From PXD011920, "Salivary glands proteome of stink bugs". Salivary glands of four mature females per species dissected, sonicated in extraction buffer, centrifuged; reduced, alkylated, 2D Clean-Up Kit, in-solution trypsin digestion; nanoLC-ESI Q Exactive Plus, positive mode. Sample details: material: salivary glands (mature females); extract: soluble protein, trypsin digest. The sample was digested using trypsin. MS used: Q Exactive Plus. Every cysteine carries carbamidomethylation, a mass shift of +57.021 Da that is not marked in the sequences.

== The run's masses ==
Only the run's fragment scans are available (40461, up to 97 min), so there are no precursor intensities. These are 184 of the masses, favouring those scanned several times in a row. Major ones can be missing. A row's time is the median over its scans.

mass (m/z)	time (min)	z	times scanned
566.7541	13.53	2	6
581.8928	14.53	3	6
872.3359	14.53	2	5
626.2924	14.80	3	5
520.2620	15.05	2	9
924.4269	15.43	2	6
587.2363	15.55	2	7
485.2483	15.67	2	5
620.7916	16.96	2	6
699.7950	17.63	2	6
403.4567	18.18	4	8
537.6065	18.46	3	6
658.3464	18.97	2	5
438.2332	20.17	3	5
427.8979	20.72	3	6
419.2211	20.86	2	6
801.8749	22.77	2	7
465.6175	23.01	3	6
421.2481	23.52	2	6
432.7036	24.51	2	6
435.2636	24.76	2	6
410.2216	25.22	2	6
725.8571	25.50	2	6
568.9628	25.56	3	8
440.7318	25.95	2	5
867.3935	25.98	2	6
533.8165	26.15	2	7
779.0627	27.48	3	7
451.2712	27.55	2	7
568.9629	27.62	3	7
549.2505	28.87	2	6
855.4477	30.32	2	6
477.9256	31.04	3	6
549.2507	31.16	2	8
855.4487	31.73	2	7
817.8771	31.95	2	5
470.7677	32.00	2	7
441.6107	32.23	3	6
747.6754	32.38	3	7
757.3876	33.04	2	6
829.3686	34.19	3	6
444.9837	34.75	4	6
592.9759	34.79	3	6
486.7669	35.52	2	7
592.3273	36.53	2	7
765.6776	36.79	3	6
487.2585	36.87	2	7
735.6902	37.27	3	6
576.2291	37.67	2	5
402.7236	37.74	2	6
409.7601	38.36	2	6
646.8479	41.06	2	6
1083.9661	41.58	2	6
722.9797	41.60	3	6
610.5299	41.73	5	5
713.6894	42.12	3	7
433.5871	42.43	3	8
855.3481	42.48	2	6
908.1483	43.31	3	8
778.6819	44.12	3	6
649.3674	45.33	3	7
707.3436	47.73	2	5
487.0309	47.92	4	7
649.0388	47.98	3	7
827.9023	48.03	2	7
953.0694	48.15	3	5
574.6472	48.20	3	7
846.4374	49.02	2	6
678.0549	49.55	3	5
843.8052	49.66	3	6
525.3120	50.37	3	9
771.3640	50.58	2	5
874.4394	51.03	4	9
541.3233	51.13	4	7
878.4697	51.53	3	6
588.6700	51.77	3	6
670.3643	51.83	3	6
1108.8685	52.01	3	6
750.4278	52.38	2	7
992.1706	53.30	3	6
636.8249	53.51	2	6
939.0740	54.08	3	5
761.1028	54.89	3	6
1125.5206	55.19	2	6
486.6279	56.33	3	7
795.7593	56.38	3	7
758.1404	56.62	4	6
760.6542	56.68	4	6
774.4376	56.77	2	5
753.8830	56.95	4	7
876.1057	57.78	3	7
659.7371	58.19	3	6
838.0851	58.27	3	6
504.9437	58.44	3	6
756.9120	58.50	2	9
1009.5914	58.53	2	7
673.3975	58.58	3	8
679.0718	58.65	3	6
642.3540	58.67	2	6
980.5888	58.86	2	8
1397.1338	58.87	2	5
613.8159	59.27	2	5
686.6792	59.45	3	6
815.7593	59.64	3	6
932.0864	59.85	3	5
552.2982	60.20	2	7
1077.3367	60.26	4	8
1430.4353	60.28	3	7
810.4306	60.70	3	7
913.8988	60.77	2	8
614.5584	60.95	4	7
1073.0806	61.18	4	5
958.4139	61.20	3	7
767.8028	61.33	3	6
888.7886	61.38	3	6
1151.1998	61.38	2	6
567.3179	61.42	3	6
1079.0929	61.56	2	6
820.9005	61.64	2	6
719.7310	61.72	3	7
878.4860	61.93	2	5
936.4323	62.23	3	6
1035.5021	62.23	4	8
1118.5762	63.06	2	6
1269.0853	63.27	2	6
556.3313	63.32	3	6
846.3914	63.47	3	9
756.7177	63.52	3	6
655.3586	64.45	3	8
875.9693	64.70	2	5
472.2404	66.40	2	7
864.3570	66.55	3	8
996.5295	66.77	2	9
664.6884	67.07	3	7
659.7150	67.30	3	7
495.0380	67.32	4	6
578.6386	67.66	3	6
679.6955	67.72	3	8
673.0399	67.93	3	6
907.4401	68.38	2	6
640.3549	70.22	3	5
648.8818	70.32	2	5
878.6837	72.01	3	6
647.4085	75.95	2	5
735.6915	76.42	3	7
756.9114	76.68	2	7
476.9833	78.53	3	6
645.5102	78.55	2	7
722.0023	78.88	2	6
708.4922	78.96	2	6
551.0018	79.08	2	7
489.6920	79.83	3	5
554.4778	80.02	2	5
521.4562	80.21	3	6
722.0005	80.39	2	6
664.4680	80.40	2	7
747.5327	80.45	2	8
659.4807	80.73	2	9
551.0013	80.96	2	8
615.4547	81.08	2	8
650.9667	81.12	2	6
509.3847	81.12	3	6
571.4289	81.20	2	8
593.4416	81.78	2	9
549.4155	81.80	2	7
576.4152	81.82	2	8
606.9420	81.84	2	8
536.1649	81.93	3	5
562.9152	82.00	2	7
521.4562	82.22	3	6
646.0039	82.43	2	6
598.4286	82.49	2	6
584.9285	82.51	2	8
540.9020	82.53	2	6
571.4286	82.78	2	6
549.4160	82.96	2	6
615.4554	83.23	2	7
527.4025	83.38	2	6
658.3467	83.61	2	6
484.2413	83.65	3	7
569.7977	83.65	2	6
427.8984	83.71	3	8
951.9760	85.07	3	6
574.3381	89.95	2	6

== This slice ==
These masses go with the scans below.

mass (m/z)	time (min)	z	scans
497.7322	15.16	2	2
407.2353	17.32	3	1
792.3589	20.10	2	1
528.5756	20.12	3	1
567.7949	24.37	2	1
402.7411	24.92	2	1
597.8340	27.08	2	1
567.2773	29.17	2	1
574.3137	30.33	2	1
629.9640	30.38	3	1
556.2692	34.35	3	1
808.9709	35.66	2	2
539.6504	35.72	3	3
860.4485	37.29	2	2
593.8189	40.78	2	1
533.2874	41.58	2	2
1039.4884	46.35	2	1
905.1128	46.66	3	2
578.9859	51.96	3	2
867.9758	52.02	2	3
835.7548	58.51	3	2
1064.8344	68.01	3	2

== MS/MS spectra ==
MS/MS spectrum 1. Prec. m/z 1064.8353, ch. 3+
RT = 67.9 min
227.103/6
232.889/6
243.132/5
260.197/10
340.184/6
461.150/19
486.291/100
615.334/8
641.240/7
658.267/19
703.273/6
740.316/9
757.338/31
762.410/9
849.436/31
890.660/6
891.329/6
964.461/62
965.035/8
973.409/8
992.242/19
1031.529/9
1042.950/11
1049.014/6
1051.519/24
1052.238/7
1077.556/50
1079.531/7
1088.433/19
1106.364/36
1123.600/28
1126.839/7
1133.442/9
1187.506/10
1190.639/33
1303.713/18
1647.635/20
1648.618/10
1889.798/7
Peptide call: none found

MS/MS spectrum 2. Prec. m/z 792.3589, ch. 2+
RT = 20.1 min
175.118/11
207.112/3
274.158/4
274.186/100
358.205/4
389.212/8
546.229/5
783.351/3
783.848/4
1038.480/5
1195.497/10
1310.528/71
Peptide call: MREEGFVSGSDDVR
Chance of being right: 90%
Marked peaks:
175.118/11 = y1+
207.112/3 = unassigned
274.158/4 = unassigned
274.186/100 = y2+
358.205/4 = unassigned
389.212/8 = y3+
546.229/5 = b4+
783.351/3 = precursor-H2O++
783.848/4 = precursor-NH3++
1038.480/5 = y10+
1195.497/10 = b11+
1310.528/71 = b12+

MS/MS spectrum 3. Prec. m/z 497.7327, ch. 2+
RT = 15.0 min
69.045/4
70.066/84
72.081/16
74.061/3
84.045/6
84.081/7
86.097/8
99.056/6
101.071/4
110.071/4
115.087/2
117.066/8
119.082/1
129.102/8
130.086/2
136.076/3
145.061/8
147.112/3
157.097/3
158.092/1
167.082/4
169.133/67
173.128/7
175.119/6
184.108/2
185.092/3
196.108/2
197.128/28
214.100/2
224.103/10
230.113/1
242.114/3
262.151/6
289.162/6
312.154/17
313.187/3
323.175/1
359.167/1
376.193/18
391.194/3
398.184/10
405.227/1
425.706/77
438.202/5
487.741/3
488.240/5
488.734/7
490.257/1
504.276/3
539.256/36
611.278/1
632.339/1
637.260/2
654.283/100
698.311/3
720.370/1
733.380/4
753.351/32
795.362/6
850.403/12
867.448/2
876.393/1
Peptide call: GSPVDYSGGR
Chance of being right: 99%
Marked peaks:
69.045/4 = unassigned
70.066/84 = Imm-P
72.081/16 = Imm-V
74.061/3 = unassigned
84.045/6 = unassigned
84.081/7 = unassigned
86.097/8 = unassigned
99.056/6 = unassigned
101.071/4 = unassigned
110.071/4 = unassigned
115.087/2 = unassigned
117.066/8 = a2+
119.082/1 = unassigned
129.102/8 = unassigned
130.086/2 = unassigned
136.076/3 = Imm-Y
145.061/8 = b2+
147.112/3 = unassigned
157.097/3 = int(SP-CO)
158.092/1 = y1-NH3+
167.082/4 = int(SP-H2O)
169.133/67 = int(PV-CO)
173.128/7 = unassigned
175.119/6 = y1+
184.108/2 = unassigned
185.092/3 = int(SP)
196.108/2 = unassigned
197.128/28 = int(PV)
214.100/2 = unassigned
224.103/10 = b3-H2O+
230.113/1 = unassigned
242.114/3 = b3+
262.151/6 = unassigned
289.162/6 = y3+
312.154/17 = int(PVD)
313.187/3 = unassigned
323.175/1 = b4-H2O+
359.167/1 = y4-NH3+
376.193/18 = y4+
391.194/3 = unassigned
398.184/10 = unassigned
405.227/1 = unassigned
425.706/77 = y8++
438.202/5 = b5-H2O+
487.741/3 = unassigned
488.240/5 = unassigned
488.734/7 = unassigned
490.257/1 = unassigned
504.276/3 = unassigned
539.256/36 = y5+
611.278/1 = unassigned
632.339/1 = unassigned
637.260/2 = y6-NH3+
654.283/100 = y6+
698.311/3 = unassigned
720.370/1 = unassigned
733.380/4 = unassigned
753.351/32 = y7+
795.362/6 = unassigned
850.403/12 = y8+
867.448/2 = unassigned
876.393/1 = unassigned

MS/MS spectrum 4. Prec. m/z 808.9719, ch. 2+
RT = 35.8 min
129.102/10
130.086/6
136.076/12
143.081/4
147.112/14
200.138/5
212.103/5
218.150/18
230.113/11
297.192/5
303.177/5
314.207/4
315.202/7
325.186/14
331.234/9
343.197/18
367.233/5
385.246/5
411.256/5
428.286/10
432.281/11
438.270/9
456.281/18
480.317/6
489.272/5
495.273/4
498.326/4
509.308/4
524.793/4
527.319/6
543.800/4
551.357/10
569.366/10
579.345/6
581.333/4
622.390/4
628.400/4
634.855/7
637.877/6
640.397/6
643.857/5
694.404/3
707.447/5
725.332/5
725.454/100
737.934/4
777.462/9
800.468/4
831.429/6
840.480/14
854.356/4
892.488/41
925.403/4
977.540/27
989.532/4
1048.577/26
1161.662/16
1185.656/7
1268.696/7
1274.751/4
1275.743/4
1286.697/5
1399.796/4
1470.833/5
Peptide call: AASLLLAHDPPVTLAK
Chance of being right: 99%
Marked peaks:
129.102/10 = y1-H2O+
130.086/6 = y1-NH3+
136.076/12 = unassigned
143.081/4 = b2+
147.112/14 = y1+
200.138/5 = y2-H2O+
212.103/5 = b3-H2O+
218.150/18 = y2+
230.113/11 = b3+
297.192/5 = unassigned
303.177/5 = unassigned
314.207/4 = y3-NH3+
315.202/7 = a4+
325.186/14 = b4-H2O+
331.234/9 = y3+
343.197/18 = b4+
367.233/5 = unassigned
385.246/5 = int(ASLL)
411.256/5 = int(PVTL)
428.286/10 = a5+
432.281/11 = y4+
438.270/9 = b5-H2O+
456.281/18 = b5+
480.317/6 = unassigned
489.272/5 = y9++
495.273/4 = b10++
498.326/4 = unassigned
509.308/4 = unassigned
524.793/4 = y10++
527.319/6 = unassigned
543.800/4 = b11++
551.357/10 = b6-H2O+
569.366/10 = b6+
579.345/6 = int(PPVTLA)
581.333/4 = y11++
622.390/4 = b7-H2O+
628.400/4 = y6+
634.855/7 = b13-H2O++
637.877/6 = y12++
640.397/6 = b7+
643.857/5 = b13++
694.404/3 = unassigned
707.447/5 = y7-H2O+
725.332/5 = unassigned
725.454/100 = y7+
737.934/4 = y14++
777.462/9 = b8+
800.468/4 = unassigned
831.429/6 = unassigned
840.480/14 = y8+
854.356/4 = unassigned
892.488/41 = b9+
925.403/4 = unassigned
977.540/27 = y9+
989.532/4 = b10+
1048.577/26 = y10+
1161.662/16 = y11+
1185.656/7 = b12+
1268.696/7 = b13-H2O+
1274.751/4 = y12+
1275.743/4 = y12+ M+1
1286.697/5 = b13+
1399.796/4 = b14+
1470.833/5 = b15+

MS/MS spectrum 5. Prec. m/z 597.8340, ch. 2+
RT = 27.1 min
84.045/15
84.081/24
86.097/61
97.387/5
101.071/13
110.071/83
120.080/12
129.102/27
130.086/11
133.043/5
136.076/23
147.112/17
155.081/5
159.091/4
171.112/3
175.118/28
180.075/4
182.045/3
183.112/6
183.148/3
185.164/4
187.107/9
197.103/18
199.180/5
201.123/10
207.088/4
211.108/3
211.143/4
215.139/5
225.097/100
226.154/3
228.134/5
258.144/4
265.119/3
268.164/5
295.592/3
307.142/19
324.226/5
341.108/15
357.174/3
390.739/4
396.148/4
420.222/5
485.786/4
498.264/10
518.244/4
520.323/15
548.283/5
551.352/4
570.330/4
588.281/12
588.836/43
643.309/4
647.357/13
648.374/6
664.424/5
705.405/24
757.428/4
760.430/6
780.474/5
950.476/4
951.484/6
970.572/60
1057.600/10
Peptide call: HSPLIVQLCK
Chance of being right: 99%
Marked peaks:
84.045/15 = Imm-Q-NH3
84.081/24 = Imm-K-NH3
86.097/61 = Imm-L/I
97.387/5 = unassigned
101.071/13 = Imm-Q
110.071/83 = Imm-H
120.080/12 = unassigned
129.102/27 = y1-H2O+
130.086/11 = y1-NH3+
133.043/5 = Imm-C(cam)
136.076/23 = unassigned
147.112/17 = y1+
155.081/5 = unassigned
159.091/4 = unassigned
171.112/3 = unassigned
175.118/28 = unassigned
180.075/4 = unassigned
182.045/3 = unassigned
183.112/6 = unassigned
183.148/3 = int(PL-CO)
185.164/4 = unassigned
187.107/9 = unassigned
197.103/18 = a2+
199.180/5 = unassigned
201.123/10 = unassigned
207.088/4 = b2-H2O+
211.108/3 = unassigned
211.143/4 = int(PL)
215.139/5 = unassigned
225.097/100 = b2+
226.154/3 = unassigned
228.134/5 = int(VQ)
258.144/4 = unassigned
265.119/3 = unassigned
268.164/5 = unassigned
295.592/3 = unassigned
307.142/19 = y2+
324.226/5 = int(PLI)
341.108/15 = unassigned
357.174/3 = unassigned
390.739/4 = unassigned
396.148/4 = unassigned
420.222/5 = y3+
485.786/4 = y8++
498.264/10 = unassigned
518.244/4 = unassigned
520.323/15 = unassigned
548.283/5 = y4+
551.352/4 = int(PLIVQ)
570.330/4 = unassigned
588.281/12 = unassigned
588.836/43 = precursor-H2O++
643.309/4 = unassigned
647.357/13 = y5+
648.374/6 = unassigned
664.424/5 = unassigned
705.405/24 = unassigned
757.428/4 = b7-H2O+
760.430/6 = y6+
780.474/5 = unassigned
950.476/4 = unassigned
951.484/6 = unassigned
970.572/60 = y8+
1057.600/10 = y9+

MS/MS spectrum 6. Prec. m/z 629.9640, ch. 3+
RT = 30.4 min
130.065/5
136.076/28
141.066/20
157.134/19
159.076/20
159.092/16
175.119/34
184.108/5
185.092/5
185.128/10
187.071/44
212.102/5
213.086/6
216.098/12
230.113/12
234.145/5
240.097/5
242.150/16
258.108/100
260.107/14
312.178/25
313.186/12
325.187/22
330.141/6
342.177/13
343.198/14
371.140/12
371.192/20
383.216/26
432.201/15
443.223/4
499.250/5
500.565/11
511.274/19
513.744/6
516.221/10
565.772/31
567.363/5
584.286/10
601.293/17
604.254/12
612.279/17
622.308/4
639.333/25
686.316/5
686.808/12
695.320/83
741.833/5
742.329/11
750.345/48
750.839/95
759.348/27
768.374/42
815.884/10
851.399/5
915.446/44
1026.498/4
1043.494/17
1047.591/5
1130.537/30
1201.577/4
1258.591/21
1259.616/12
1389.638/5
Peptide call: ADALQMGASQFEQQAHR
Chance of being right: 99%
Marked peaks:
130.065/5 = unassigned
136.076/28 = unassigned
141.066/20 = unassigned
157.134/19 = int(AL-CO)
159.076/20 = a2+
159.092/16 = unassigned
175.119/34 = y1+
184.108/5 = unassigned
185.092/5 = unassigned
185.128/10 = int(AL)
187.071/44 = b2+
212.102/5 = unassigned
213.086/6 = unassigned
216.098/12 = int(SQ)
230.113/12 = a3+
234.145/5 = unassigned
240.097/5 = b3-H2O+
242.150/16 = int(LQ)
258.108/100 = b3+
260.107/14 = int(QM)
312.178/25 = y2+
313.186/12 = int(ALQ)
325.187/22 = unassigned
330.141/6 = unassigned
342.177/13 = unassigned
343.198/14 = a4+
371.140/12 = unassigned
371.192/20 = b4+
383.216/26 = y3+
432.201/15 = unassigned
443.223/4 = unassigned
499.250/5 = b5+
500.565/11 = unassigned
511.274/19 = y4+
513.744/6 = y8-NH3++
516.221/10 = unassigned
565.772/31 = y9++
567.363/5 = unassigned
584.286/10 = unassigned
601.293/17 = y10++
604.254/12 = unassigned
612.279/17 = b6-H2O+
622.308/4 = y5-NH3+
639.333/25 = y5+
686.316/5 = y12-H2O++
686.808/12 = y12-NH3++
695.320/83 = y12++
741.833/5 = unassigned
742.329/11 = unassigned
750.345/48 = y13-H2O++
750.839/95 = y13-NH3++
759.348/27 = y13++
768.374/42 = y6+
815.884/10 = y14++
851.399/5 = y15++
915.446/44 = y7+
1026.498/4 = unassigned
1043.494/17 = y8+
1047.591/5 = unassigned
1130.537/30 = y9+
1201.577/4 = y10+
1258.591/21 = y11+
1259.616/12 = unassigned
1389.638/5 = y12+

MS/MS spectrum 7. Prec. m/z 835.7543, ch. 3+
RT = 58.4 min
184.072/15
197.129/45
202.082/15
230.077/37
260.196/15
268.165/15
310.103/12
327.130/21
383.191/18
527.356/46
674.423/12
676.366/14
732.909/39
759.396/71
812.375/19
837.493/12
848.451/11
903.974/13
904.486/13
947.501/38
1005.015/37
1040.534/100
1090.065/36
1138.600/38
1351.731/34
Peptide call: NDPVADSLNDIGDVDKYFPGLLK
Chance of being right: 99%
Marked peaks:
184.072/15 = unassigned
197.129/45 = int(PV)
202.082/15 = a2+
230.077/37 = b2+
260.196/15 = y2+
268.165/15 = int(PVA)
310.103/12 = b3-NH3+
327.130/21 = b3+
383.191/18 = int(DPVA)
527.356/46 = y5+
674.423/12 = y6+
676.366/14 = y12++
732.909/39 = y13++
759.396/71 = y21+++
812.375/19 = b8+
837.493/12 = y7+
848.451/11 = unassigned
903.974/13 = unassigned
904.486/13 = unassigned
947.501/38 = y17++
1005.015/37 = y18++
1040.534/100 = y19++
1090.065/36 = y20++
1138.600/38 = y21++
1351.731/34 = y12+

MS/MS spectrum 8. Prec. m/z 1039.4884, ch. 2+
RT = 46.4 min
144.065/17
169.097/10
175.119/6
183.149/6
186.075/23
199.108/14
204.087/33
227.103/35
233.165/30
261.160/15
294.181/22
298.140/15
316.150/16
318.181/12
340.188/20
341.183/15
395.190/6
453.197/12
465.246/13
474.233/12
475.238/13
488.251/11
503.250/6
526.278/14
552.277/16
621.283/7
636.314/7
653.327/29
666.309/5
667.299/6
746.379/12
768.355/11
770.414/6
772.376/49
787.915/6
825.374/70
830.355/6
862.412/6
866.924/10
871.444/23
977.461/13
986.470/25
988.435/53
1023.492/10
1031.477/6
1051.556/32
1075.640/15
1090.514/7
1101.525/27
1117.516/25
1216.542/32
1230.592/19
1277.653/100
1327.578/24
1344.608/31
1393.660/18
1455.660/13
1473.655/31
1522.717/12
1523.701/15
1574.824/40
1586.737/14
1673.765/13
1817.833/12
Peptide call: LFGSSLEQDLYGDTSGNFK
Chance of being right: 99%
Marked peaks:
144.065/17 = unassigned
169.097/10 = unassigned
175.119/6 = unassigned
183.149/6 = unassigned
186.075/23 = unassigned
199.108/14 = unassigned
204.087/33 = unassigned
227.103/35 = unassigned
233.165/30 = a2+
261.160/15 = b2+
294.181/22 = y2+
298.140/15 = unassigned
316.150/16 = unassigned
318.181/12 = b3+
340.188/20 = unassigned
341.183/15 = unassigned
395.190/6 = unassigned
453.197/12 = unassigned
465.246/13 = y4+
474.233/12 = b5-H2O+
475.238/13 = unassigned
488.251/11 = unassigned
503.250/6 = unassigned
526.278/14 = unassigned
552.277/16 = y5+
621.283/7 = unassigned
636.314/7 = unassigned
653.327/29 = y6+
666.309/5 = unassigned
667.299/6 = unassigned
746.379/12 = unassigned
768.355/11 = y7+
770.414/6 = unassigned
772.376/49 = unassigned
787.915/6 = unassigned
825.374/70 = y8+
830.355/6 = unassigned
862.412/6 = unassigned
866.924/10 = unassigned
871.444/23 = unassigned
977.461/13 = b9+
986.470/25 = unassigned
988.435/53 = y9+
1023.492/10 = unassigned
1031.477/6 = unassigned
1051.556/32 = unassigned
1075.640/15 = unassigned
1090.514/7 = unassigned
1101.525/27 = y10+
1117.516/25 = unassigned
1216.542/32 = y11+
1230.592/19 = unassigned
1277.653/100 = unassigned
1327.578/24 = y12-NH3+
1344.608/31 = y12+
1393.660/18 = unassigned
1455.660/13 = unassigned
1473.655/31 = y13+
1522.717/12 = unassigned
1523.701/15 = unassigned
1574.824/40 = unassigned
1586.737/14 = y14+
1673.765/13 = y15+
1817.833/12 = y17+

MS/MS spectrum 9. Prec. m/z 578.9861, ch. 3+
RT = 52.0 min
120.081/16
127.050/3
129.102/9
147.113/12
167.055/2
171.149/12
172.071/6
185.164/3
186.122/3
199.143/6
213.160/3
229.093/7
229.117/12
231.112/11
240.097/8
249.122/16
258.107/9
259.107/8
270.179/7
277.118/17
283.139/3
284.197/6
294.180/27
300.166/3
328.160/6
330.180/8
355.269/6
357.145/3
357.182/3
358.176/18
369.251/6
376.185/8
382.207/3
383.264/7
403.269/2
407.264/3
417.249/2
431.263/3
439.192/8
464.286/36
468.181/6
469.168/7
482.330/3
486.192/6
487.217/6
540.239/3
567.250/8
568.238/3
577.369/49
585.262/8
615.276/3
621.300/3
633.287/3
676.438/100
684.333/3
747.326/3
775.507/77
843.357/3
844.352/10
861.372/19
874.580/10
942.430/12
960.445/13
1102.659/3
Peptide call: EFVEQGGNVVVLGLFK
Chance of being right: 99%
Marked peaks:
120.081/16 = Imm-F
127.050/3 = unassigned
129.102/9 = y1-H2O+
147.113/12 = y1+
167.055/2 = unassigned
171.149/12 = int(VV-CO)
172.071/6 = int(GN)
185.164/3 = int(VL-CO)
186.122/3 = unassigned
199.143/6 = int(VV)
213.160/3 = int(VL)
229.093/7 = int(GGN)
229.117/12 = int(VE)
231.112/11 = unassigned
240.097/8 = int(EQ-H2O)
249.122/16 = a2+
258.107/9 = int(EQ)
259.107/8 = b2-H2O+
270.179/7 = int(VLG)
277.118/17 = b2+
283.139/3 = unassigned
284.197/6 = int(LGL)
294.180/27 = y2+
300.166/3 = unassigned
328.160/6 = int(GGNV)
330.180/8 = unassigned
355.269/6 = unassigned
357.145/3 = unassigned
357.182/3 = unassigned
358.176/18 = b3-H2O+
369.251/6 = int(VVLG)
376.185/8 = b3+
382.207/3 = unassigned
383.264/7 = int(VLGL)
403.269/2 = unassigned
407.264/3 = y3+
417.249/2 = unassigned
431.263/3 = int(LGLF)
439.192/8 = unassigned
464.286/36 = y4+
468.181/6 = unassigned
469.168/7 = unassigned
482.330/3 = unassigned
486.192/6 = unassigned
487.217/6 = b4-H2O+
540.239/3 = unassigned
567.250/8 = unassigned
568.238/3 = unassigned
577.369/49 = y5+
585.262/8 = unassigned
615.276/3 = b5-H2O+
621.300/3 = unassigned
633.287/3 = b5+
676.438/100 = y6+
684.333/3 = unassigned
747.326/3 = b7+
775.507/77 = y7+
843.357/3 = b8-H2O+
844.352/10 = b8-NH3+
861.372/19 = b8+
874.580/10 = y8+
942.430/12 = b9-H2O+
960.445/13 = b9+
1102.659/3 = y11+

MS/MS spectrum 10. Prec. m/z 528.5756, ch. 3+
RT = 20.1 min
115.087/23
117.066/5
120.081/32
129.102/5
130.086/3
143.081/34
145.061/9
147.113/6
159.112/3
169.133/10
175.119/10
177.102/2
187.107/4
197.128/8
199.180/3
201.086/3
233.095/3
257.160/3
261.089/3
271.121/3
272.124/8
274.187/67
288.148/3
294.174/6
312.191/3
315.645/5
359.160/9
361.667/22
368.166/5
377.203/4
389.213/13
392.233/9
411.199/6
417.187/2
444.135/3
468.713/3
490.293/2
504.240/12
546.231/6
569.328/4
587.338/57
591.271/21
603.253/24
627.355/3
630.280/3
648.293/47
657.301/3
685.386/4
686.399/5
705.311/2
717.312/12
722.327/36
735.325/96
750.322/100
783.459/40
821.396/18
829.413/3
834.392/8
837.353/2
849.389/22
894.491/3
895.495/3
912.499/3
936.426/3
The same neutral mass as scan 2, at another charge and at about the same time. Shared peaks include that scan's b4+, y1+, y2+ and y3+.
Peptide call: MREEGFVSGSDDVR
Chance of being right: 99%
Marked peaks:
115.087/23 = unassigned
117.066/5 = int(SG-CO)
120.081/32 = Imm-F
129.102/5 = unassigned
130.086/3 = unassigned
143.081/34 = unassigned
145.061/9 = int(SG)
147.113/6 = unassigned
159.112/3 = int(VS-CO)
169.133/10 = unassigned
175.119/10 = y1+
177.102/2 = unassigned
187.107/4 = int(VS)
197.128/8 = unassigned
199.180/3 = unassigned
201.086/3 = unassigned
233.095/3 = unassigned
257.160/3 = y2-NH3+
261.089/3 = unassigned
271.121/3 = b2-NH3+
272.124/8 = unassigned
274.187/67 = y2+
288.148/3 = b2+
294.174/6 = unassigned
312.191/3 = unassigned
315.645/5 = y6-H2O++
359.160/9 = y7-H2O++
361.667/22 = unassigned
368.166/5 = y7++
377.203/4 = unassigned
389.213/13 = y3+
392.233/9 = unassigned
411.199/6 = unassigned
417.187/2 = b3+
444.135/3 = unassigned
468.713/3 = b8++
490.293/2 = unassigned
504.240/12 = y4+
546.231/6 = b4+
569.328/4 = unassigned
587.338/57 = unassigned
591.271/21 = y5+
603.253/24 = b5+
627.355/3 = unassigned
630.280/3 = y6-H2O+
648.293/47 = y6+
657.301/3 = unassigned
685.386/4 = unassigned
686.399/5 = unassigned
705.311/2 = unassigned
717.312/12 = y7-H2O+
722.327/36 = a6+
735.325/96 = y7+
750.322/100 = b6+
783.459/40 = unassigned
821.396/18 = a7+
829.413/3 = unassigned
834.392/8 = y8+
837.353/2 = unassigned
849.389/22 = b7+
894.491/3 = unassigned
895.495/3 = unassigned
912.499/3 = unassigned
936.426/3 = b8+

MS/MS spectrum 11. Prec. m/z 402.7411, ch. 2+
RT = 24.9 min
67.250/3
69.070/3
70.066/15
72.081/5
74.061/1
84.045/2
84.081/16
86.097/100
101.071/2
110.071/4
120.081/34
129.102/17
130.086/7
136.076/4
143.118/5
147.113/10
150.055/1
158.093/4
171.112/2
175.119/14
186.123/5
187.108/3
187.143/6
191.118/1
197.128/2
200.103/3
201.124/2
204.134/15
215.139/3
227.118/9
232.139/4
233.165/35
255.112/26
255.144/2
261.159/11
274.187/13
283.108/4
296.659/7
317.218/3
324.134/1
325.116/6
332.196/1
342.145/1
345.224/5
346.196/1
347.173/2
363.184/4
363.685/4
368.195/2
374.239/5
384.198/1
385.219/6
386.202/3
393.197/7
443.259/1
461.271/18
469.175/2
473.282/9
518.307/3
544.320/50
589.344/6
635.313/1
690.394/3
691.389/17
Peptide call: IFAQLGR
Chance of being right: 99%
Marked peaks:
67.250/3 = unassigned
69.070/3 = unassigned
70.066/15 = unassigned
72.081/5 = unassigned
74.061/1 = unassigned
84.045/2 = Imm-Q-NH3
84.081/16 = unassigned
86.097/100 = Imm-L/I
101.071/2 = Imm-Q
110.071/4 = unassigned
120.081/34 = Imm-F
129.102/17 = unassigned
130.086/7 = unassigned
136.076/4 = unassigned
143.118/5 = int(LG-CO)
147.113/10 = unassigned
150.055/1 = unassigned
158.093/4 = y1-NH3+
171.112/2 = int(LG)
175.119/14 = y1+
186.123/5 = unassigned
187.108/3 = unassigned
187.143/6 = unassigned
191.118/1 = unassigned
197.128/2 = unassigned
200.103/3 = int(AQ)
201.124/2 = unassigned
204.134/15 = unassigned
215.139/3 = unassigned
227.118/9 = unassigned
232.139/4 = y2+
233.165/35 = a2+
255.112/26 = unassigned
255.144/2 = unassigned
261.159/11 = b2+
274.187/13 = unassigned
283.108/4 = unassigned
296.659/7 = unassigned
317.218/3 = unassigned
324.134/1 = unassigned
325.116/6 = unassigned
332.196/1 = b3+
342.145/1 = unassigned
345.224/5 = y3+
346.196/1 = y6++
347.173/2 = int(FAQ)
363.184/4 = unassigned
363.685/4 = unassigned
368.195/2 = unassigned
374.239/5 = unassigned
384.198/1 = unassigned
385.219/6 = unassigned
386.202/3 = unassigned
393.197/7 = unassigned
443.259/1 = unassigned
461.271/18 = unassigned
469.175/2 = unassigned
473.282/9 = y4+
518.307/3 = unassigned
544.320/50 = y5+
589.344/6 = unassigned
635.313/1 = unassigned
690.394/3 = unassigned
691.389/17 = y6+

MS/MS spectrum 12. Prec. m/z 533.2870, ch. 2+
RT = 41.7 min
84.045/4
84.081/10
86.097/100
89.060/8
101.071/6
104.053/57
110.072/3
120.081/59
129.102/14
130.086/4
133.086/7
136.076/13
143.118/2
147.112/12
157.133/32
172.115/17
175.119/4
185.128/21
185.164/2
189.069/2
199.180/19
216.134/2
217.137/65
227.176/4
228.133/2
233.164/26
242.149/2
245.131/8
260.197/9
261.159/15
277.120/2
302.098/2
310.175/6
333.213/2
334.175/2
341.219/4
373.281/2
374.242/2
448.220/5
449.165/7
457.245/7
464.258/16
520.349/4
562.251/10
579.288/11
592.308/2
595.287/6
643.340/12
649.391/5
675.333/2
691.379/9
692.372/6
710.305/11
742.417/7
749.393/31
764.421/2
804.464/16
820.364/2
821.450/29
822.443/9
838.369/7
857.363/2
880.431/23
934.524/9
Peptide call: MLGDEFILK
Chance of being right: 99%
Marked peaks:
84.045/4 = Imm-E-H2O
84.081/10 = Imm-K-NH3
86.097/100 = Imm-L/I
89.060/8 = unassigned
101.071/6 = unassigned
104.053/57 = Imm-M
110.072/3 = unassigned
120.081/59 = Imm-F
129.102/14 = y1-H2O+
130.086/4 = y1-NH3+
133.086/7 = unassigned
136.076/13 = unassigned
143.118/2 = unassigned
147.112/12 = y1+
157.133/32 = unassigned
172.115/17 = unassigned
175.119/4 = unassigned
185.128/21 = unassigned
185.164/2 = unassigned
189.069/2 = unassigned
199.180/19 = int(IL-CO)
216.134/2 = unassigned
217.137/65 = a2+
227.176/4 = int(IL)
228.133/2 = unassigned
233.164/26 = int(FI-CO)
242.149/2 = unassigned
245.131/8 = b2+
260.197/9 = y2+
261.159/15 = int(FI)
277.120/2 = int(EF)
302.098/2 = int(GDE)
310.175/6 = unassigned
333.213/2 = unassigned
334.175/2 = unassigned
341.219/4 = unassigned
373.281/2 = y3+
374.242/2 = int(FIL)
448.220/5 = unassigned
449.165/7 = int(GDEF)
457.245/7 = unassigned
464.258/16 = unassigned
520.349/4 = y4+
562.251/10 = unassigned
579.288/11 = unassigned
592.308/2 = unassigned
595.287/6 = unassigned
643.340/12 = unassigned
649.391/5 = y5+
675.333/2 = unassigned
691.379/9 = unassigned
692.372/6 = unassigned
710.305/11 = unassigned
742.417/7 = unassigned
749.393/31 = unassigned
764.421/2 = y6+
804.464/16 = unassigned
820.364/2 = unassigned
821.450/29 = unassigned
822.443/9 = unassigned
838.369/7 = unassigned
857.363/2 = unassigned
880.431/23 = unassigned
934.524/9 = y8+

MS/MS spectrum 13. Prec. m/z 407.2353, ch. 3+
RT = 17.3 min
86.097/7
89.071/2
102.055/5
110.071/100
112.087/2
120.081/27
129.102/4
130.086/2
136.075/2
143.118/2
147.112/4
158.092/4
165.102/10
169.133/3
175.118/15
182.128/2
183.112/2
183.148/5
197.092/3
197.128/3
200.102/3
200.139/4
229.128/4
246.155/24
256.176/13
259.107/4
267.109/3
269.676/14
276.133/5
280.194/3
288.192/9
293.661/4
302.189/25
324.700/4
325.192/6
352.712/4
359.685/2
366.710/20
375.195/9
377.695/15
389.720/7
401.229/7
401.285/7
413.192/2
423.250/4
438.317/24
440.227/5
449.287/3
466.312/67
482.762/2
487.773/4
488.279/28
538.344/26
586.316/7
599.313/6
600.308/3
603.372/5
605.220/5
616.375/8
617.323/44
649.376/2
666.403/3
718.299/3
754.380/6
Peptide call: RVPLHELEAR
Chance of being right: 99%
Marked peaks:
86.097/7 = Imm-L/I
89.071/2 = unassigned
102.055/5 = Imm-E
110.071/100 = Imm-H
112.087/2 = Imm-R-NH3
120.081/27 = b2-NH3++
129.102/4 = unassigned
130.086/2 = unassigned
136.075/2 = unassigned
143.118/2 = unassigned
147.112/4 = unassigned
158.092/4 = y1-NH3+
165.102/10 = unassigned
169.133/3 = int(VP-CO)
175.118/15 = y1+
182.128/2 = unassigned
183.112/2 = unassigned
183.148/5 = unassigned
197.092/3 = unassigned
197.128/3 = int(VP)
200.102/3 = unassigned
200.139/4 = unassigned
229.128/4 = y2-NH3+
246.155/24 = y2+
256.176/13 = b2+
259.107/4 = unassigned
267.109/3 = int(HE)
269.676/14 = unassigned
276.133/5 = unassigned
280.194/3 = unassigned
288.192/9 = unassigned
293.661/4 = unassigned
302.189/25 = b5++
324.700/4 = unassigned
325.192/6 = unassigned
352.712/4 = unassigned
359.685/2 = unassigned
366.710/20 = b6++
375.195/9 = y3+
377.695/15 = y6++
389.720/7 = unassigned
401.229/7 = precursor-H2O+++
401.285/7 = unassigned
413.192/2 = unassigned
423.250/4 = b7++
438.317/24 = a4+
440.227/5 = unassigned
449.287/3 = b4-NH3+
466.312/67 = b4+
482.762/2 = y8++
487.773/4 = b8++
488.279/28 = y4+
538.344/26 = unassigned
586.316/7 = unassigned
599.313/6 = y5-H2O+
600.308/3 = unassigned
603.372/5 = b5+
605.220/5 = unassigned
616.375/8 = unassigned
617.323/44 = y5+
649.376/2 = unassigned
666.403/3 = unassigned
718.299/3 = unassigned
754.380/6 = y6+

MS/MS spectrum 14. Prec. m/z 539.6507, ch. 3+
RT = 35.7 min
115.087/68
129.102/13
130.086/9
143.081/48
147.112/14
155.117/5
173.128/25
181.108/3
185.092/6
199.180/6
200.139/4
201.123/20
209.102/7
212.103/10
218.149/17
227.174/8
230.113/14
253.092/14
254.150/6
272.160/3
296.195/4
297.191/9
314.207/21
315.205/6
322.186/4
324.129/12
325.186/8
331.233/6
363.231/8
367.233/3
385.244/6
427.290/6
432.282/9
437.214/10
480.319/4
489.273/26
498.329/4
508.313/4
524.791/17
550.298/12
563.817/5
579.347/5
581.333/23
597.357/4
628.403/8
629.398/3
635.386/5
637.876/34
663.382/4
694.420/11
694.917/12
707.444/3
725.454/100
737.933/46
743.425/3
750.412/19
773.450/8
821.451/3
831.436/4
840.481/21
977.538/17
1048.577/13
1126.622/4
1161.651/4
The same neutral mass as scan 4, at another charge and at about the same time. Shared peaks include that scan's y9+, y9++, y10+, y10++, y11+, y11++, y12++ and y14++.
Peptide call: AASLLLAHDPPVTLAK
Chance of being right: 99%
Marked peaks:
115.087/68 = a2+
129.102/13 = y1-H2O+
130.086/9 = y1-NH3+
143.081/48 = b2+
147.112/14 = y1+
155.117/5 = unassigned
173.128/25 = unassigned
181.108/3 = int(AH-CO)
185.092/6 = unassigned
199.180/6 = int(LL-CO)
200.139/4 = y2-H2O+
201.123/20 = y2-NH3+
209.102/7 = int(AH)
212.103/10 = b3-H2O+
218.149/17 = y2+
227.174/8 = int(LL)
230.113/14 = b3+
253.092/14 = int(HD)
254.150/6 = int(ASL-H2O)
272.160/3 = int(ASL)
296.195/4 = unassigned
297.191/9 = unassigned
314.207/21 = y3-NH3+
315.205/6 = unassigned
322.186/4 = int(LAH)
324.129/12 = int(AHD)
325.186/8 = b4-H2O+
331.233/6 = y3+
363.231/8 = y7++
367.233/3 = unassigned
385.244/6 = int(ASLL)
427.290/6 = int(SLLL)
432.282/9 = y4+
437.214/10 = int(LAHD)
480.319/4 = unassigned
489.273/26 = y9++
498.329/4 = unassigned
508.313/4 = int(PPVTL)
524.791/17 = y10++
550.298/12 = unassigned
563.817/5 = unassigned
579.347/5 = int(PPVTLA)
581.333/23 = y11++
597.357/4 = unassigned
628.403/8 = y6+
629.398/3 = unassigned
635.386/5 = unassigned
637.876/34 = y12++
663.382/4 = unassigned
694.420/11 = y13++
694.917/12 = y13++ M+1
707.444/3 = y7-H2O+
725.454/100 = y7+
737.933/46 = y14++
743.425/3 = unassigned
750.412/19 = unassigned
773.450/8 = y15++
821.451/3 = unassigned
831.436/4 = unassigned
840.481/21 = y8+
977.538/17 = y9+
1048.577/13 = y10+
1126.622/4 = unassigned
1161.651/4 = y11+

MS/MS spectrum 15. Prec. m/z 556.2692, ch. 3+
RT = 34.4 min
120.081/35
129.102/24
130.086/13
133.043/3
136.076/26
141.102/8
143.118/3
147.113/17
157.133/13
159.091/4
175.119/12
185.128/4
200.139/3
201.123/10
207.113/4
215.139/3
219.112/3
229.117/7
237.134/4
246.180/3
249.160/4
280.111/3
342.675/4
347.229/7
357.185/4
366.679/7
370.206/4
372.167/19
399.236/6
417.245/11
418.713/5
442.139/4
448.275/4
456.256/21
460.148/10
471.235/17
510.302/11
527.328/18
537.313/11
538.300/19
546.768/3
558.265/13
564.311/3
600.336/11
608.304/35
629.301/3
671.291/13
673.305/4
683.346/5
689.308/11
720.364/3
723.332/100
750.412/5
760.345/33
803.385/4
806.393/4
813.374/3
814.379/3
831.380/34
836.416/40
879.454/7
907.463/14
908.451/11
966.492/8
Peptide call: SFHVSMAALDCTTVK
Chance of being right: 99%
Marked peaks:
120.081/35 = Imm-F
129.102/24 = y1-H2O+
130.086/13 = y1-NH3+
133.043/3 = Imm-C(cam)
136.076/26 = unassigned
141.102/8 = unassigned
143.118/3 = unassigned
147.113/17 = y1+
157.133/13 = int(AL-CO)
159.091/4 = unassigned
175.119/12 = unassigned
185.128/4 = int(AL)
200.139/3 = unassigned
201.123/10 = int(TV)
207.113/4 = a2+
215.139/3 = unassigned
219.112/3 = unassigned
229.117/7 = int(LD)
237.134/4 = int(HV)
246.180/3 = y2+
249.160/4 = unassigned
280.111/3 = unassigned
342.675/4 = unassigned
347.229/7 = y3+
357.185/4 = unassigned
366.679/7 = unassigned
370.206/4 = unassigned
372.167/19 = b3+
399.236/6 = unassigned
417.245/11 = unassigned
418.713/5 = y7++
442.139/4 = unassigned
448.275/4 = y4+
456.256/21 = unassigned
460.148/10 = unassigned
471.235/17 = b4+
510.302/11 = unassigned
527.328/18 = unassigned
537.313/11 = unassigned
538.300/19 = unassigned
546.768/3 = unassigned
558.265/13 = b5+
564.311/3 = unassigned
600.336/11 = unassigned
608.304/35 = y5+
629.301/3 = unassigned
671.291/13 = b6-H2O+
673.305/4 = unassigned
683.346/5 = unassigned
689.308/11 = b6+
720.364/3 = unassigned
723.332/100 = y6+
750.412/5 = unassigned
760.345/33 = b7+
803.385/4 = a8+
806.393/4 = unassigned
813.374/3 = b8-H2O+
814.379/3 = b8-H2O+ M+1
831.380/34 = b8+
836.416/40 = y7+
879.454/7 = unassigned
907.463/14 = y8+
908.451/11 = unassigned
966.492/8 = unassigned

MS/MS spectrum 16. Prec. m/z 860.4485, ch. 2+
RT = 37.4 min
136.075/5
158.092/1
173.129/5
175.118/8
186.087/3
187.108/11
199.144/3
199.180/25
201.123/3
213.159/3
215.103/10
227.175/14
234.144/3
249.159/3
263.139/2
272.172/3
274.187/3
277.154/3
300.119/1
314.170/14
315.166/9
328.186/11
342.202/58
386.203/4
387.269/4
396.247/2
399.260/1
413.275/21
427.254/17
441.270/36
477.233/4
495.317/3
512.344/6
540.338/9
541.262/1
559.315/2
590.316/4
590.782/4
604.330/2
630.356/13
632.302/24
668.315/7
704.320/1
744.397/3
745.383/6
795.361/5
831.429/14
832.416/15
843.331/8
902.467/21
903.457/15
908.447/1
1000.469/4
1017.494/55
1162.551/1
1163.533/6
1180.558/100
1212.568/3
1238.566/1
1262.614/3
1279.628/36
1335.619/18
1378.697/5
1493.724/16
Peptide call: unknown

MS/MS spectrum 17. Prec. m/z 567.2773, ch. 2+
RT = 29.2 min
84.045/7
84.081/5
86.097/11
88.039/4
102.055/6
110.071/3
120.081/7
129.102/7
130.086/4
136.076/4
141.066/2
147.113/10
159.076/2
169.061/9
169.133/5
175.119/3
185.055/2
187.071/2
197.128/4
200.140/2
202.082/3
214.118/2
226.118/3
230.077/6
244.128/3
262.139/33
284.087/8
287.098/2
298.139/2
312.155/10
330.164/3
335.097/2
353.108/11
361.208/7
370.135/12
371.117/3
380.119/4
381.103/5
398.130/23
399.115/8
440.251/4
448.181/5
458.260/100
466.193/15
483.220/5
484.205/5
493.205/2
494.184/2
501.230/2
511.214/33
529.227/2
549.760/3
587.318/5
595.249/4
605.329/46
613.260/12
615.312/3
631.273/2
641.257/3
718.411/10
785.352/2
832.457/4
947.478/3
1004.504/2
Peptide call: EGDNLFPVDK
Chance of being right: 99%
Marked peaks:
84.045/7 = Imm-E-H2O
84.081/5 = Imm-K-NH3
86.097/11 = Imm-L/I
88.039/4 = Imm-D
102.055/6 = a1+
110.071/3 = unassigned
120.081/7 = Imm-F
129.102/7 = y1-H2O+
130.086/4 = y1-NH3+
136.076/4 = unassigned
141.066/2 = unassigned
147.113/10 = y1+
159.076/2 = a2+
169.061/9 = b2-H2O+
169.133/5 = int(PV-CO)
175.119/3 = unassigned
185.055/2 = unassigned
187.071/2 = b2+
197.128/4 = int(PV)
200.140/2 = unassigned
202.082/3 = int(DN-CO)
214.118/2 = unassigned
226.118/3 = unassigned
230.077/6 = int(DN)
244.128/3 = y2-H2O+
262.139/33 = y2+
284.087/8 = b3-H2O+
287.098/2 = int(GDN)
298.139/2 = unassigned
312.155/10 = int(PVD)
330.164/3 = unassigned
335.097/2 = unassigned
353.108/11 = unassigned
361.208/7 = y3+
370.135/12 = unassigned
371.117/3 = unassigned
380.119/4 = unassigned
381.103/5 = unassigned
398.130/23 = b4-H2O+
399.115/8 = b4-NH3+
440.251/4 = y4-H2O+
448.181/5 = unassigned
458.260/100 = y4+
466.193/15 = unassigned
483.220/5 = unassigned
484.205/5 = unassigned
493.205/2 = unassigned
494.184/2 = unassigned
501.230/2 = a5+
511.214/33 = b5-H2O+
529.227/2 = b5+
549.760/3 = unassigned
587.318/5 = y5-H2O+
595.249/4 = unassigned
605.329/46 = y5+
613.260/12 = unassigned
615.312/3 = unassigned
631.273/2 = unassigned
641.257/3 = unassigned
718.411/10 = y6+
785.352/2 = unassigned
832.457/4 = y7+
947.478/3 = y8+
1004.504/2 = y9+

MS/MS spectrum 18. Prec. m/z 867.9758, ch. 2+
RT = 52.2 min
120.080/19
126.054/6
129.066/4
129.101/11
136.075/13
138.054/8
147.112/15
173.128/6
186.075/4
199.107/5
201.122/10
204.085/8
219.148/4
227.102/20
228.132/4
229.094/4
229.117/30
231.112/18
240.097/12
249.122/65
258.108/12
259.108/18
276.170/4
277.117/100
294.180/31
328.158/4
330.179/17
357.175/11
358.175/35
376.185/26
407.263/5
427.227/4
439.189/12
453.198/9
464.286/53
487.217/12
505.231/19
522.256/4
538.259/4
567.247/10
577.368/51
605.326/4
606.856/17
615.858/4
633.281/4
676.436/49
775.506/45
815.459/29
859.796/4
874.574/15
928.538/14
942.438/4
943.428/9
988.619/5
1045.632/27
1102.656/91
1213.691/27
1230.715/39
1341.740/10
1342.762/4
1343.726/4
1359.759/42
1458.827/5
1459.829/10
The same neutral mass as scan 9, in a different charge state and at about the same time. Recurring here: scan 9's y2+, y3+, y4+, y5+, y6+, y7+, y8+ and y11+.
Peptide call: EFVEQGGNVVVLGLFK
Chance of being right: 99%
Marked peaks:
120.080/19 = Imm-F
126.054/6 = unassigned
129.066/4 = unassigned
129.101/11 = y1-H2O+
136.075/13 = unassigned
138.054/8 = unassigned
147.112/15 = y1+
173.128/6 = unassigned
186.075/4 = unassigned
199.107/5 = unassigned
201.122/10 = int(VE-CO)
204.085/8 = unassigned
219.148/4 = unassigned
227.102/20 = unassigned
228.132/4 = unassigned
229.094/4 = int(GGN)
229.117/30 = int(VE)
231.112/18 = unassigned
240.097/12 = int(EQ-H2O)
249.122/65 = a2+
258.108/12 = int(EQ)
259.108/18 = b2-H2O+
276.170/4 = y2-H2O+
277.117/100 = b2+
294.180/31 = y2+
328.158/4 = int(GGNV)
330.179/17 = unassigned
357.175/11 = int(VEQ)
358.175/35 = b3-H2O+
376.185/26 = b3+
407.263/5 = y3+
427.227/4 = unassigned
439.189/12 = unassigned
453.198/9 = unassigned
464.286/53 = y4+
487.217/12 = b4-H2O+
505.231/19 = b4+
522.256/4 = unassigned
538.259/4 = unassigned
567.247/10 = unassigned
577.368/51 = y5+
605.326/4 = unassigned
606.856/17 = unassigned
615.858/4 = y12++
633.281/4 = b5+
676.436/49 = y6+
775.506/45 = y7+
815.459/29 = unassigned
859.796/4 = unassigned
874.574/15 = y8+
928.538/14 = unassigned
942.438/4 = b9-H2O+
943.428/9 = unassigned
988.619/5 = y9+
1045.632/27 = y10+
1102.656/91 = y11+
1213.691/27 = y12-NH3+
1230.715/39 = y12+
1341.740/10 = y13-H2O+
1342.762/4 = unassigned
1343.726/4 = unassigned
1359.759/42 = y13+
1458.827/5 = y14+
1459.829/10 = unassigned

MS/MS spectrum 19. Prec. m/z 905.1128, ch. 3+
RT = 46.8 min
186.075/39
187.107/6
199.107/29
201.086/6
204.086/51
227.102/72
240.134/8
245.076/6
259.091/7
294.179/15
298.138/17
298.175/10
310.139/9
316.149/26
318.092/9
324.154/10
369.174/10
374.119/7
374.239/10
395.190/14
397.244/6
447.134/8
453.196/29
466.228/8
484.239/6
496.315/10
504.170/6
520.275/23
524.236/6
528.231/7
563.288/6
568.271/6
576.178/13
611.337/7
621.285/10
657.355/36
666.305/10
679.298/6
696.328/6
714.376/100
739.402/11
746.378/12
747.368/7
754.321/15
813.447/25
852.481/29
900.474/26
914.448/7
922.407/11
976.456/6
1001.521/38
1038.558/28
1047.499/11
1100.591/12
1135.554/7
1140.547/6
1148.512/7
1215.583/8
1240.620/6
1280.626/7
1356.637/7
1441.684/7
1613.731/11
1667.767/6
Peptide call: TPVVVDQLWSDDEEVTSVGPGENIK
Chance of being right: 99%
Marked peaks:
186.075/39 = unassigned
187.107/6 = int(SV)
199.107/29 = b2+
201.086/6 = unassigned
204.086/51 = unassigned
227.102/72 = unassigned
240.134/8 = unassigned
245.076/6 = int(DE)
259.091/7 = int(EE)
294.179/15 = unassigned
298.138/17 = unassigned
298.175/10 = b3+
310.139/9 = unassigned
316.149/26 = unassigned
318.092/9 = int(SDD)
324.154/10 = unassigned
369.174/10 = unassigned
374.119/7 = int(DEE)
374.239/10 = y3+
395.190/14 = unassigned
397.244/6 = b4+
447.134/8 = int(SDDE)
453.196/29 = unassigned
466.228/8 = unassigned
484.239/6 = unassigned
496.315/10 = b5+
504.170/6 = int(WSDD)
520.275/23 = unassigned
524.236/6 = unassigned
528.231/7 = unassigned
563.288/6 = unassigned
568.271/6 = unassigned
576.178/13 = unassigned
611.337/7 = b6+
621.285/10 = unassigned
657.355/36 = y6+
666.305/10 = unassigned
679.298/6 = unassigned
696.328/6 = unassigned
714.376/100 = y7+
739.402/11 = b7+
746.378/12 = unassigned
747.368/7 = unassigned
754.321/15 = unassigned
813.447/25 = y8+
852.481/29 = b8+
900.474/26 = y9+
914.448/7 = unassigned
922.407/11 = unassigned
976.456/6 = unassigned
1001.521/38 = y10+
1038.558/28 = b9+
1047.499/11 = unassigned
1100.591/12 = y11+
1135.554/7 = unassigned
1140.547/6 = unassigned
1148.512/7 = unassigned
1215.583/8 = unassigned
1240.620/6 = b11+
1280.626/7 = unassigned
1356.637/7 = unassigned
1441.684/7 = unassigned
1613.731/11 = b14+
1667.767/6 = unassigned

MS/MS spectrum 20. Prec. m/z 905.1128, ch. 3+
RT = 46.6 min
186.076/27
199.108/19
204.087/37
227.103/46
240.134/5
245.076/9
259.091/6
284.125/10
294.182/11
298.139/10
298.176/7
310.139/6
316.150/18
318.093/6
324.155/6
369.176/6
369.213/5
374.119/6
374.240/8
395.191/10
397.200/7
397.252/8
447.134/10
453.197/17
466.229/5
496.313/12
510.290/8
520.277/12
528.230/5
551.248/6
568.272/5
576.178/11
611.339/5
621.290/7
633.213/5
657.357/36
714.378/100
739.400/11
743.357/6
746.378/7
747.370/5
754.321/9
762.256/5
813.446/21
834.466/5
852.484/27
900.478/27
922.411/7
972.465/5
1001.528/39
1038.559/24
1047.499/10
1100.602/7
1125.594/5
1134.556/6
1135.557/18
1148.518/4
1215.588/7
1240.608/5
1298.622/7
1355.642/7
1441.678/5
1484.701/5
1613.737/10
The same precursor as scan 19 and at about the same time. Shared peaks include scan 19's b14+, y3+, y6+, y7+, y8+, y9+, y10+ and y11+.
Peptide call: TPVVVDQLWSDDEEVTSVGPGENIK
Chance of being right: 99%
Marked peaks:
186.076/27 = unassigned
199.108/19 = b2+
204.087/37 = unassigned
227.103/46 = unassigned
240.134/5 = unassigned
245.076/9 = int(DE)
259.091/6 = int(EE)
284.125/10 = int(PGE)
294.182/11 = unassigned
298.139/10 = unassigned
298.176/7 = b3+
310.139/6 = unassigned
316.150/18 = unassigned
318.093/6 = int(SDD)
324.155/6 = unassigned
369.176/6 = unassigned
369.213/5 = unassigned
374.119/6 = int(DEE)
374.240/8 = y3+
395.191/10 = unassigned
397.200/7 = unassigned
397.252/8 = unassigned
447.134/10 = int(SDDE)
453.197/17 = unassigned
466.229/5 = unassigned
496.313/12 = b5+
510.290/8 = int(PVVVD)
520.277/12 = unassigned
528.230/5 = unassigned
551.248/6 = unassigned
568.272/5 = unassigned
576.178/11 = unassigned
611.339/5 = b6+
621.290/7 = unassigned
633.213/5 = unassigned
657.357/36 = y6+
714.378/100 = y7+
739.400/11 = b7+
743.357/6 = unassigned
746.378/7 = unassigned
747.370/5 = unassigned
754.321/9 = unassigned
762.256/5 = unassigned
813.446/21 = y8+
834.466/5 = b8-H2O+
852.484/27 = b8+
900.478/27 = y9+
922.411/7 = unassigned
972.465/5 = unassigned
1001.528/39 = y10+
1038.559/24 = b9+
1047.499/10 = unassigned
1100.602/7 = y11+
1125.594/5 = b10+
1134.556/6 = unassigned
1135.557/18 = unassigned
1148.518/4 = unassigned
1215.588/7 = unassigned
1240.608/5 = unassigned
1298.622/7 = unassigned
1355.642/7 = b12+
1441.678/5 = unassigned
1484.701/5 = b13+
1613.737/10 = b14+

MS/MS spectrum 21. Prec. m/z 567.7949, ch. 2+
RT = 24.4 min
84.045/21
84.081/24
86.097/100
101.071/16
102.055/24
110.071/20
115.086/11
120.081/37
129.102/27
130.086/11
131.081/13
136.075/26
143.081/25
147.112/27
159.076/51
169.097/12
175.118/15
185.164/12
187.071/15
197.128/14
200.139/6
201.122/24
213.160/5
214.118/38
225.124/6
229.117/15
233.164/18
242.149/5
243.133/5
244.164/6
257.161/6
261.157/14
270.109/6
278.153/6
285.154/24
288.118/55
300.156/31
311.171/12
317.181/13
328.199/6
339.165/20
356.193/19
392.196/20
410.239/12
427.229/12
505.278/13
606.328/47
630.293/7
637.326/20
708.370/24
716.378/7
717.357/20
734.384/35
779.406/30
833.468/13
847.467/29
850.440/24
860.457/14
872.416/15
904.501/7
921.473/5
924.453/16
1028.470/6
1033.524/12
Peptide call: TGELQTLNMK
Chance of being right: 99%
Marked peaks:
84.045/21 = Imm-E-H2O
84.081/24 = Imm-K-NH3
86.097/100 = Imm-L/I
101.071/16 = Imm-Q
102.055/24 = Imm-E
110.071/20 = unassigned
115.086/11 = unassigned
120.081/37 = unassigned
129.102/27 = y1-H2O+
130.086/11 = y1-NH3+
131.081/13 = a2+
136.075/26 = unassigned
143.081/25 = unassigned
147.112/27 = y1+
159.076/51 = b2+
169.097/12 = unassigned
175.118/15 = unassigned
185.164/12 = unassigned
187.071/15 = unassigned
197.128/14 = unassigned
200.139/6 = unassigned
201.122/24 = unassigned
213.160/5 = unassigned
214.118/38 = unassigned
225.124/6 = unassigned
229.117/15 = unassigned
233.164/18 = unassigned
242.149/5 = unassigned
243.133/5 = unassigned
244.164/6 = unassigned
257.161/6 = unassigned
261.157/14 = unassigned
270.109/6 = b3-H2O+
278.153/6 = y2+
285.154/24 = unassigned
288.118/55 = b3+
300.156/31 = int(GEL)
311.171/12 = unassigned
317.181/13 = unassigned
328.199/6 = unassigned
339.165/20 = unassigned
356.193/19 = unassigned
392.196/20 = y3+
410.239/12 = unassigned
427.229/12 = unassigned
505.278/13 = y4+
606.328/47 = y5+
630.293/7 = unassigned
637.326/20 = unassigned
708.370/24 = unassigned
716.378/7 = y6-H2O+
717.357/20 = y6-NH3+
734.384/35 = y6+
779.406/30 = unassigned
833.468/13 = unassigned
847.467/29 = y7+
850.440/24 = unassigned
860.457/14 = unassigned
872.416/15 = unassigned
904.501/7 = unassigned
921.473/5 = unassigned
924.453/16 = unassigned
1028.470/6 = unassigned
1033.524/12 = y9+

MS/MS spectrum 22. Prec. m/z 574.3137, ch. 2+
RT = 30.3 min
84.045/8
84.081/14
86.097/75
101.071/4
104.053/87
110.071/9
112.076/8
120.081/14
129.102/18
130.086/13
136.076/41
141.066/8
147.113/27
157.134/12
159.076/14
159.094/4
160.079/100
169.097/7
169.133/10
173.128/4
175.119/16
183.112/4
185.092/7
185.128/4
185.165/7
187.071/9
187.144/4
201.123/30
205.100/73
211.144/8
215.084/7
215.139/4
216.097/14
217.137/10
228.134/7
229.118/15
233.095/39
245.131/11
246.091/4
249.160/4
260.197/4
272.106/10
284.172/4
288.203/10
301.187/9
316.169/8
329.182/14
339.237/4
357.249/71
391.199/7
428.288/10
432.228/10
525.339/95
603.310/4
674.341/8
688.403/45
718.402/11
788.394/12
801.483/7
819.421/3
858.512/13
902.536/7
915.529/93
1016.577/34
Peptide call: MTGGLYPAPLK
Chance of being right: 99%
Marked peaks:
84.045/8 = unassigned
84.081/14 = Imm-K-NH3
86.097/75 = Imm-L/I
101.071/4 = unassigned
104.053/87 = Imm-M
110.071/9 = unassigned
112.076/8 = unassigned
120.081/14 = unassigned
129.102/18 = y1-H2O+
130.086/13 = y1-NH3+
136.076/41 = Imm-Y
141.066/8 = int(TG-H2O)
147.113/27 = y1+
157.134/12 = unassigned
159.076/14 = int(TG)
159.094/4 = unassigned
160.079/100 = unassigned
169.097/7 = int(PA)
169.133/10 = unassigned
173.128/4 = unassigned
175.119/16 = unassigned
183.112/4 = unassigned
185.092/7 = unassigned
185.128/4 = unassigned
185.165/7 = unassigned
187.071/9 = unassigned
187.144/4 = unassigned
201.123/30 = unassigned
205.100/73 = a2+
211.144/8 = int(PL)
215.084/7 = b2-H2O+
215.139/4 = unassigned
216.097/14 = int(TGG)
217.137/10 = unassigned
228.134/7 = int(GGL)
229.118/15 = unassigned
233.095/39 = b2+
245.131/11 = unassigned
246.091/4 = unassigned
249.160/4 = unassigned
260.197/4 = y2+
272.106/10 = b3-H2O+
284.172/4 = unassigned
288.203/10 = unassigned
301.187/9 = unassigned
316.169/8 = unassigned
329.182/14 = int(TGGL)
339.237/4 = y3-H2O+
357.249/71 = y3+
391.199/7 = int(GGLY)
428.288/10 = y4+
432.228/10 = unassigned
525.339/95 = y5+
603.310/4 = unassigned
674.341/8 = unassigned
688.403/45 = y6+
718.402/11 = unassigned
788.394/12 = unassigned
801.483/7 = y7+
819.421/3 = unassigned
858.512/13 = y8+
902.536/7 = unassigned
915.529/93 = y9+
1016.577/34 = y10+

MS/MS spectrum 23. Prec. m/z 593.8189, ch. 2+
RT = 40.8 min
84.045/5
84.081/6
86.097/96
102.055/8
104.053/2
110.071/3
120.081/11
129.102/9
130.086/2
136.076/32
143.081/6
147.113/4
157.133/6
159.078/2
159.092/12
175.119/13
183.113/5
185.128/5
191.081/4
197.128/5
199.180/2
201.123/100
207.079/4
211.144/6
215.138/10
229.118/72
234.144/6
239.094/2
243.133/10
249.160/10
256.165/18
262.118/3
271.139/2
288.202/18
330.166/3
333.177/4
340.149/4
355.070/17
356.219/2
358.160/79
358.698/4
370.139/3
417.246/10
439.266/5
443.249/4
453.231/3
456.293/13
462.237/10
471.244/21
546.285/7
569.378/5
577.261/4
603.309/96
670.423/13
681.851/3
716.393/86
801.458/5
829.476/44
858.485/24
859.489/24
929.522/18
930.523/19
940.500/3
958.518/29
Peptide call: DLEIIGEELR
Chance of being right: 99%
Marked peaks:
84.045/5 = Imm-E-H2O
84.081/6 = unassigned
86.097/96 = Imm-L/I
102.055/8 = Imm-E
104.053/2 = unassigned
110.071/3 = unassigned
120.081/11 = unassigned
129.102/9 = unassigned
130.086/2 = unassigned
136.076/32 = unassigned
143.081/6 = unassigned
147.113/4 = unassigned
157.133/6 = unassigned
159.078/2 = unassigned
159.092/12 = unassigned
175.119/13 = y1+
183.113/5 = unassigned
185.128/5 = unassigned
191.081/4 = unassigned
197.128/5 = unassigned
199.180/2 = unassigned
201.123/100 = a2+
207.079/4 = unassigned
211.144/6 = unassigned
215.138/10 = int(LE-CO)
229.118/72 = b2+
234.144/6 = unassigned
239.094/2 = unassigned
243.133/10 = int(LE)
249.160/10 = unassigned
256.165/18 = unassigned
262.118/3 = unassigned
271.139/2 = unassigned
288.202/18 = y2+
330.166/3 = a3+
333.177/4 = unassigned
340.149/4 = b3-H2O+
355.070/17 = unassigned
356.219/2 = int(LEI)
358.160/79 = b3+
358.698/4 = y6++
370.139/3 = unassigned
417.246/10 = y3+
439.266/5 = unassigned
443.249/4 = a4+
453.231/3 = b4-H2O+
456.293/13 = unassigned
462.237/10 = unassigned
471.244/21 = b4+
546.285/7 = y4+
569.378/5 = unassigned
577.261/4 = unassigned
603.309/96 = y5+
670.423/13 = unassigned
681.851/3 = unassigned
716.393/86 = y6+
801.458/5 = unassigned
829.476/44 = y7+
858.485/24 = unassigned
859.489/24 = unassigned
929.522/18 = unassigned
930.523/19 = unassigned
940.500/3 = y8-H2O+
958.518/29 = y8+

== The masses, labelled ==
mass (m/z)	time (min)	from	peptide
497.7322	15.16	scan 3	GSPVDYSGGR
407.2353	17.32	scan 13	RVPLHELEAR
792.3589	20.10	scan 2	MREEGFVSGSDDVR
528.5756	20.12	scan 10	MREEGFVSGSDDVR
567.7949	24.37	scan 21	TGELQTLNMK
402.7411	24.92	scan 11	IFAQLGR
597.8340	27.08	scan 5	HSPLIVQLCK
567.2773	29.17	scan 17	EGDNLFPVDK
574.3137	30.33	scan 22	MTGGLYPAPLK
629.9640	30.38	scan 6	ADALQMGASQFEQQAHR
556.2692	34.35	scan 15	SFHVSMAALDCTTVK
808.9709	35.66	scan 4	AASLLLAHDPPVTLAK
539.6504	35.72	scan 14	AASLLLAHDPPVTLAK
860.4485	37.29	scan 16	unknown
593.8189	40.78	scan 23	DLEIIGEELR
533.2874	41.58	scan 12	MLGDEFILK
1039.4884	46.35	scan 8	LFGSSLEQDLYGDTSGNFK
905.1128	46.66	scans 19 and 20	TPVVVDQLWSDDEEVTSVGPGENIK
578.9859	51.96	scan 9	EFVEQGGNVVVLGLFK
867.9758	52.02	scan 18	EFVEQGGNVVVLGLFK
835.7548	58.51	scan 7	NDPVADSLNDIGDVDKYFPGLLK
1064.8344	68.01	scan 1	unknown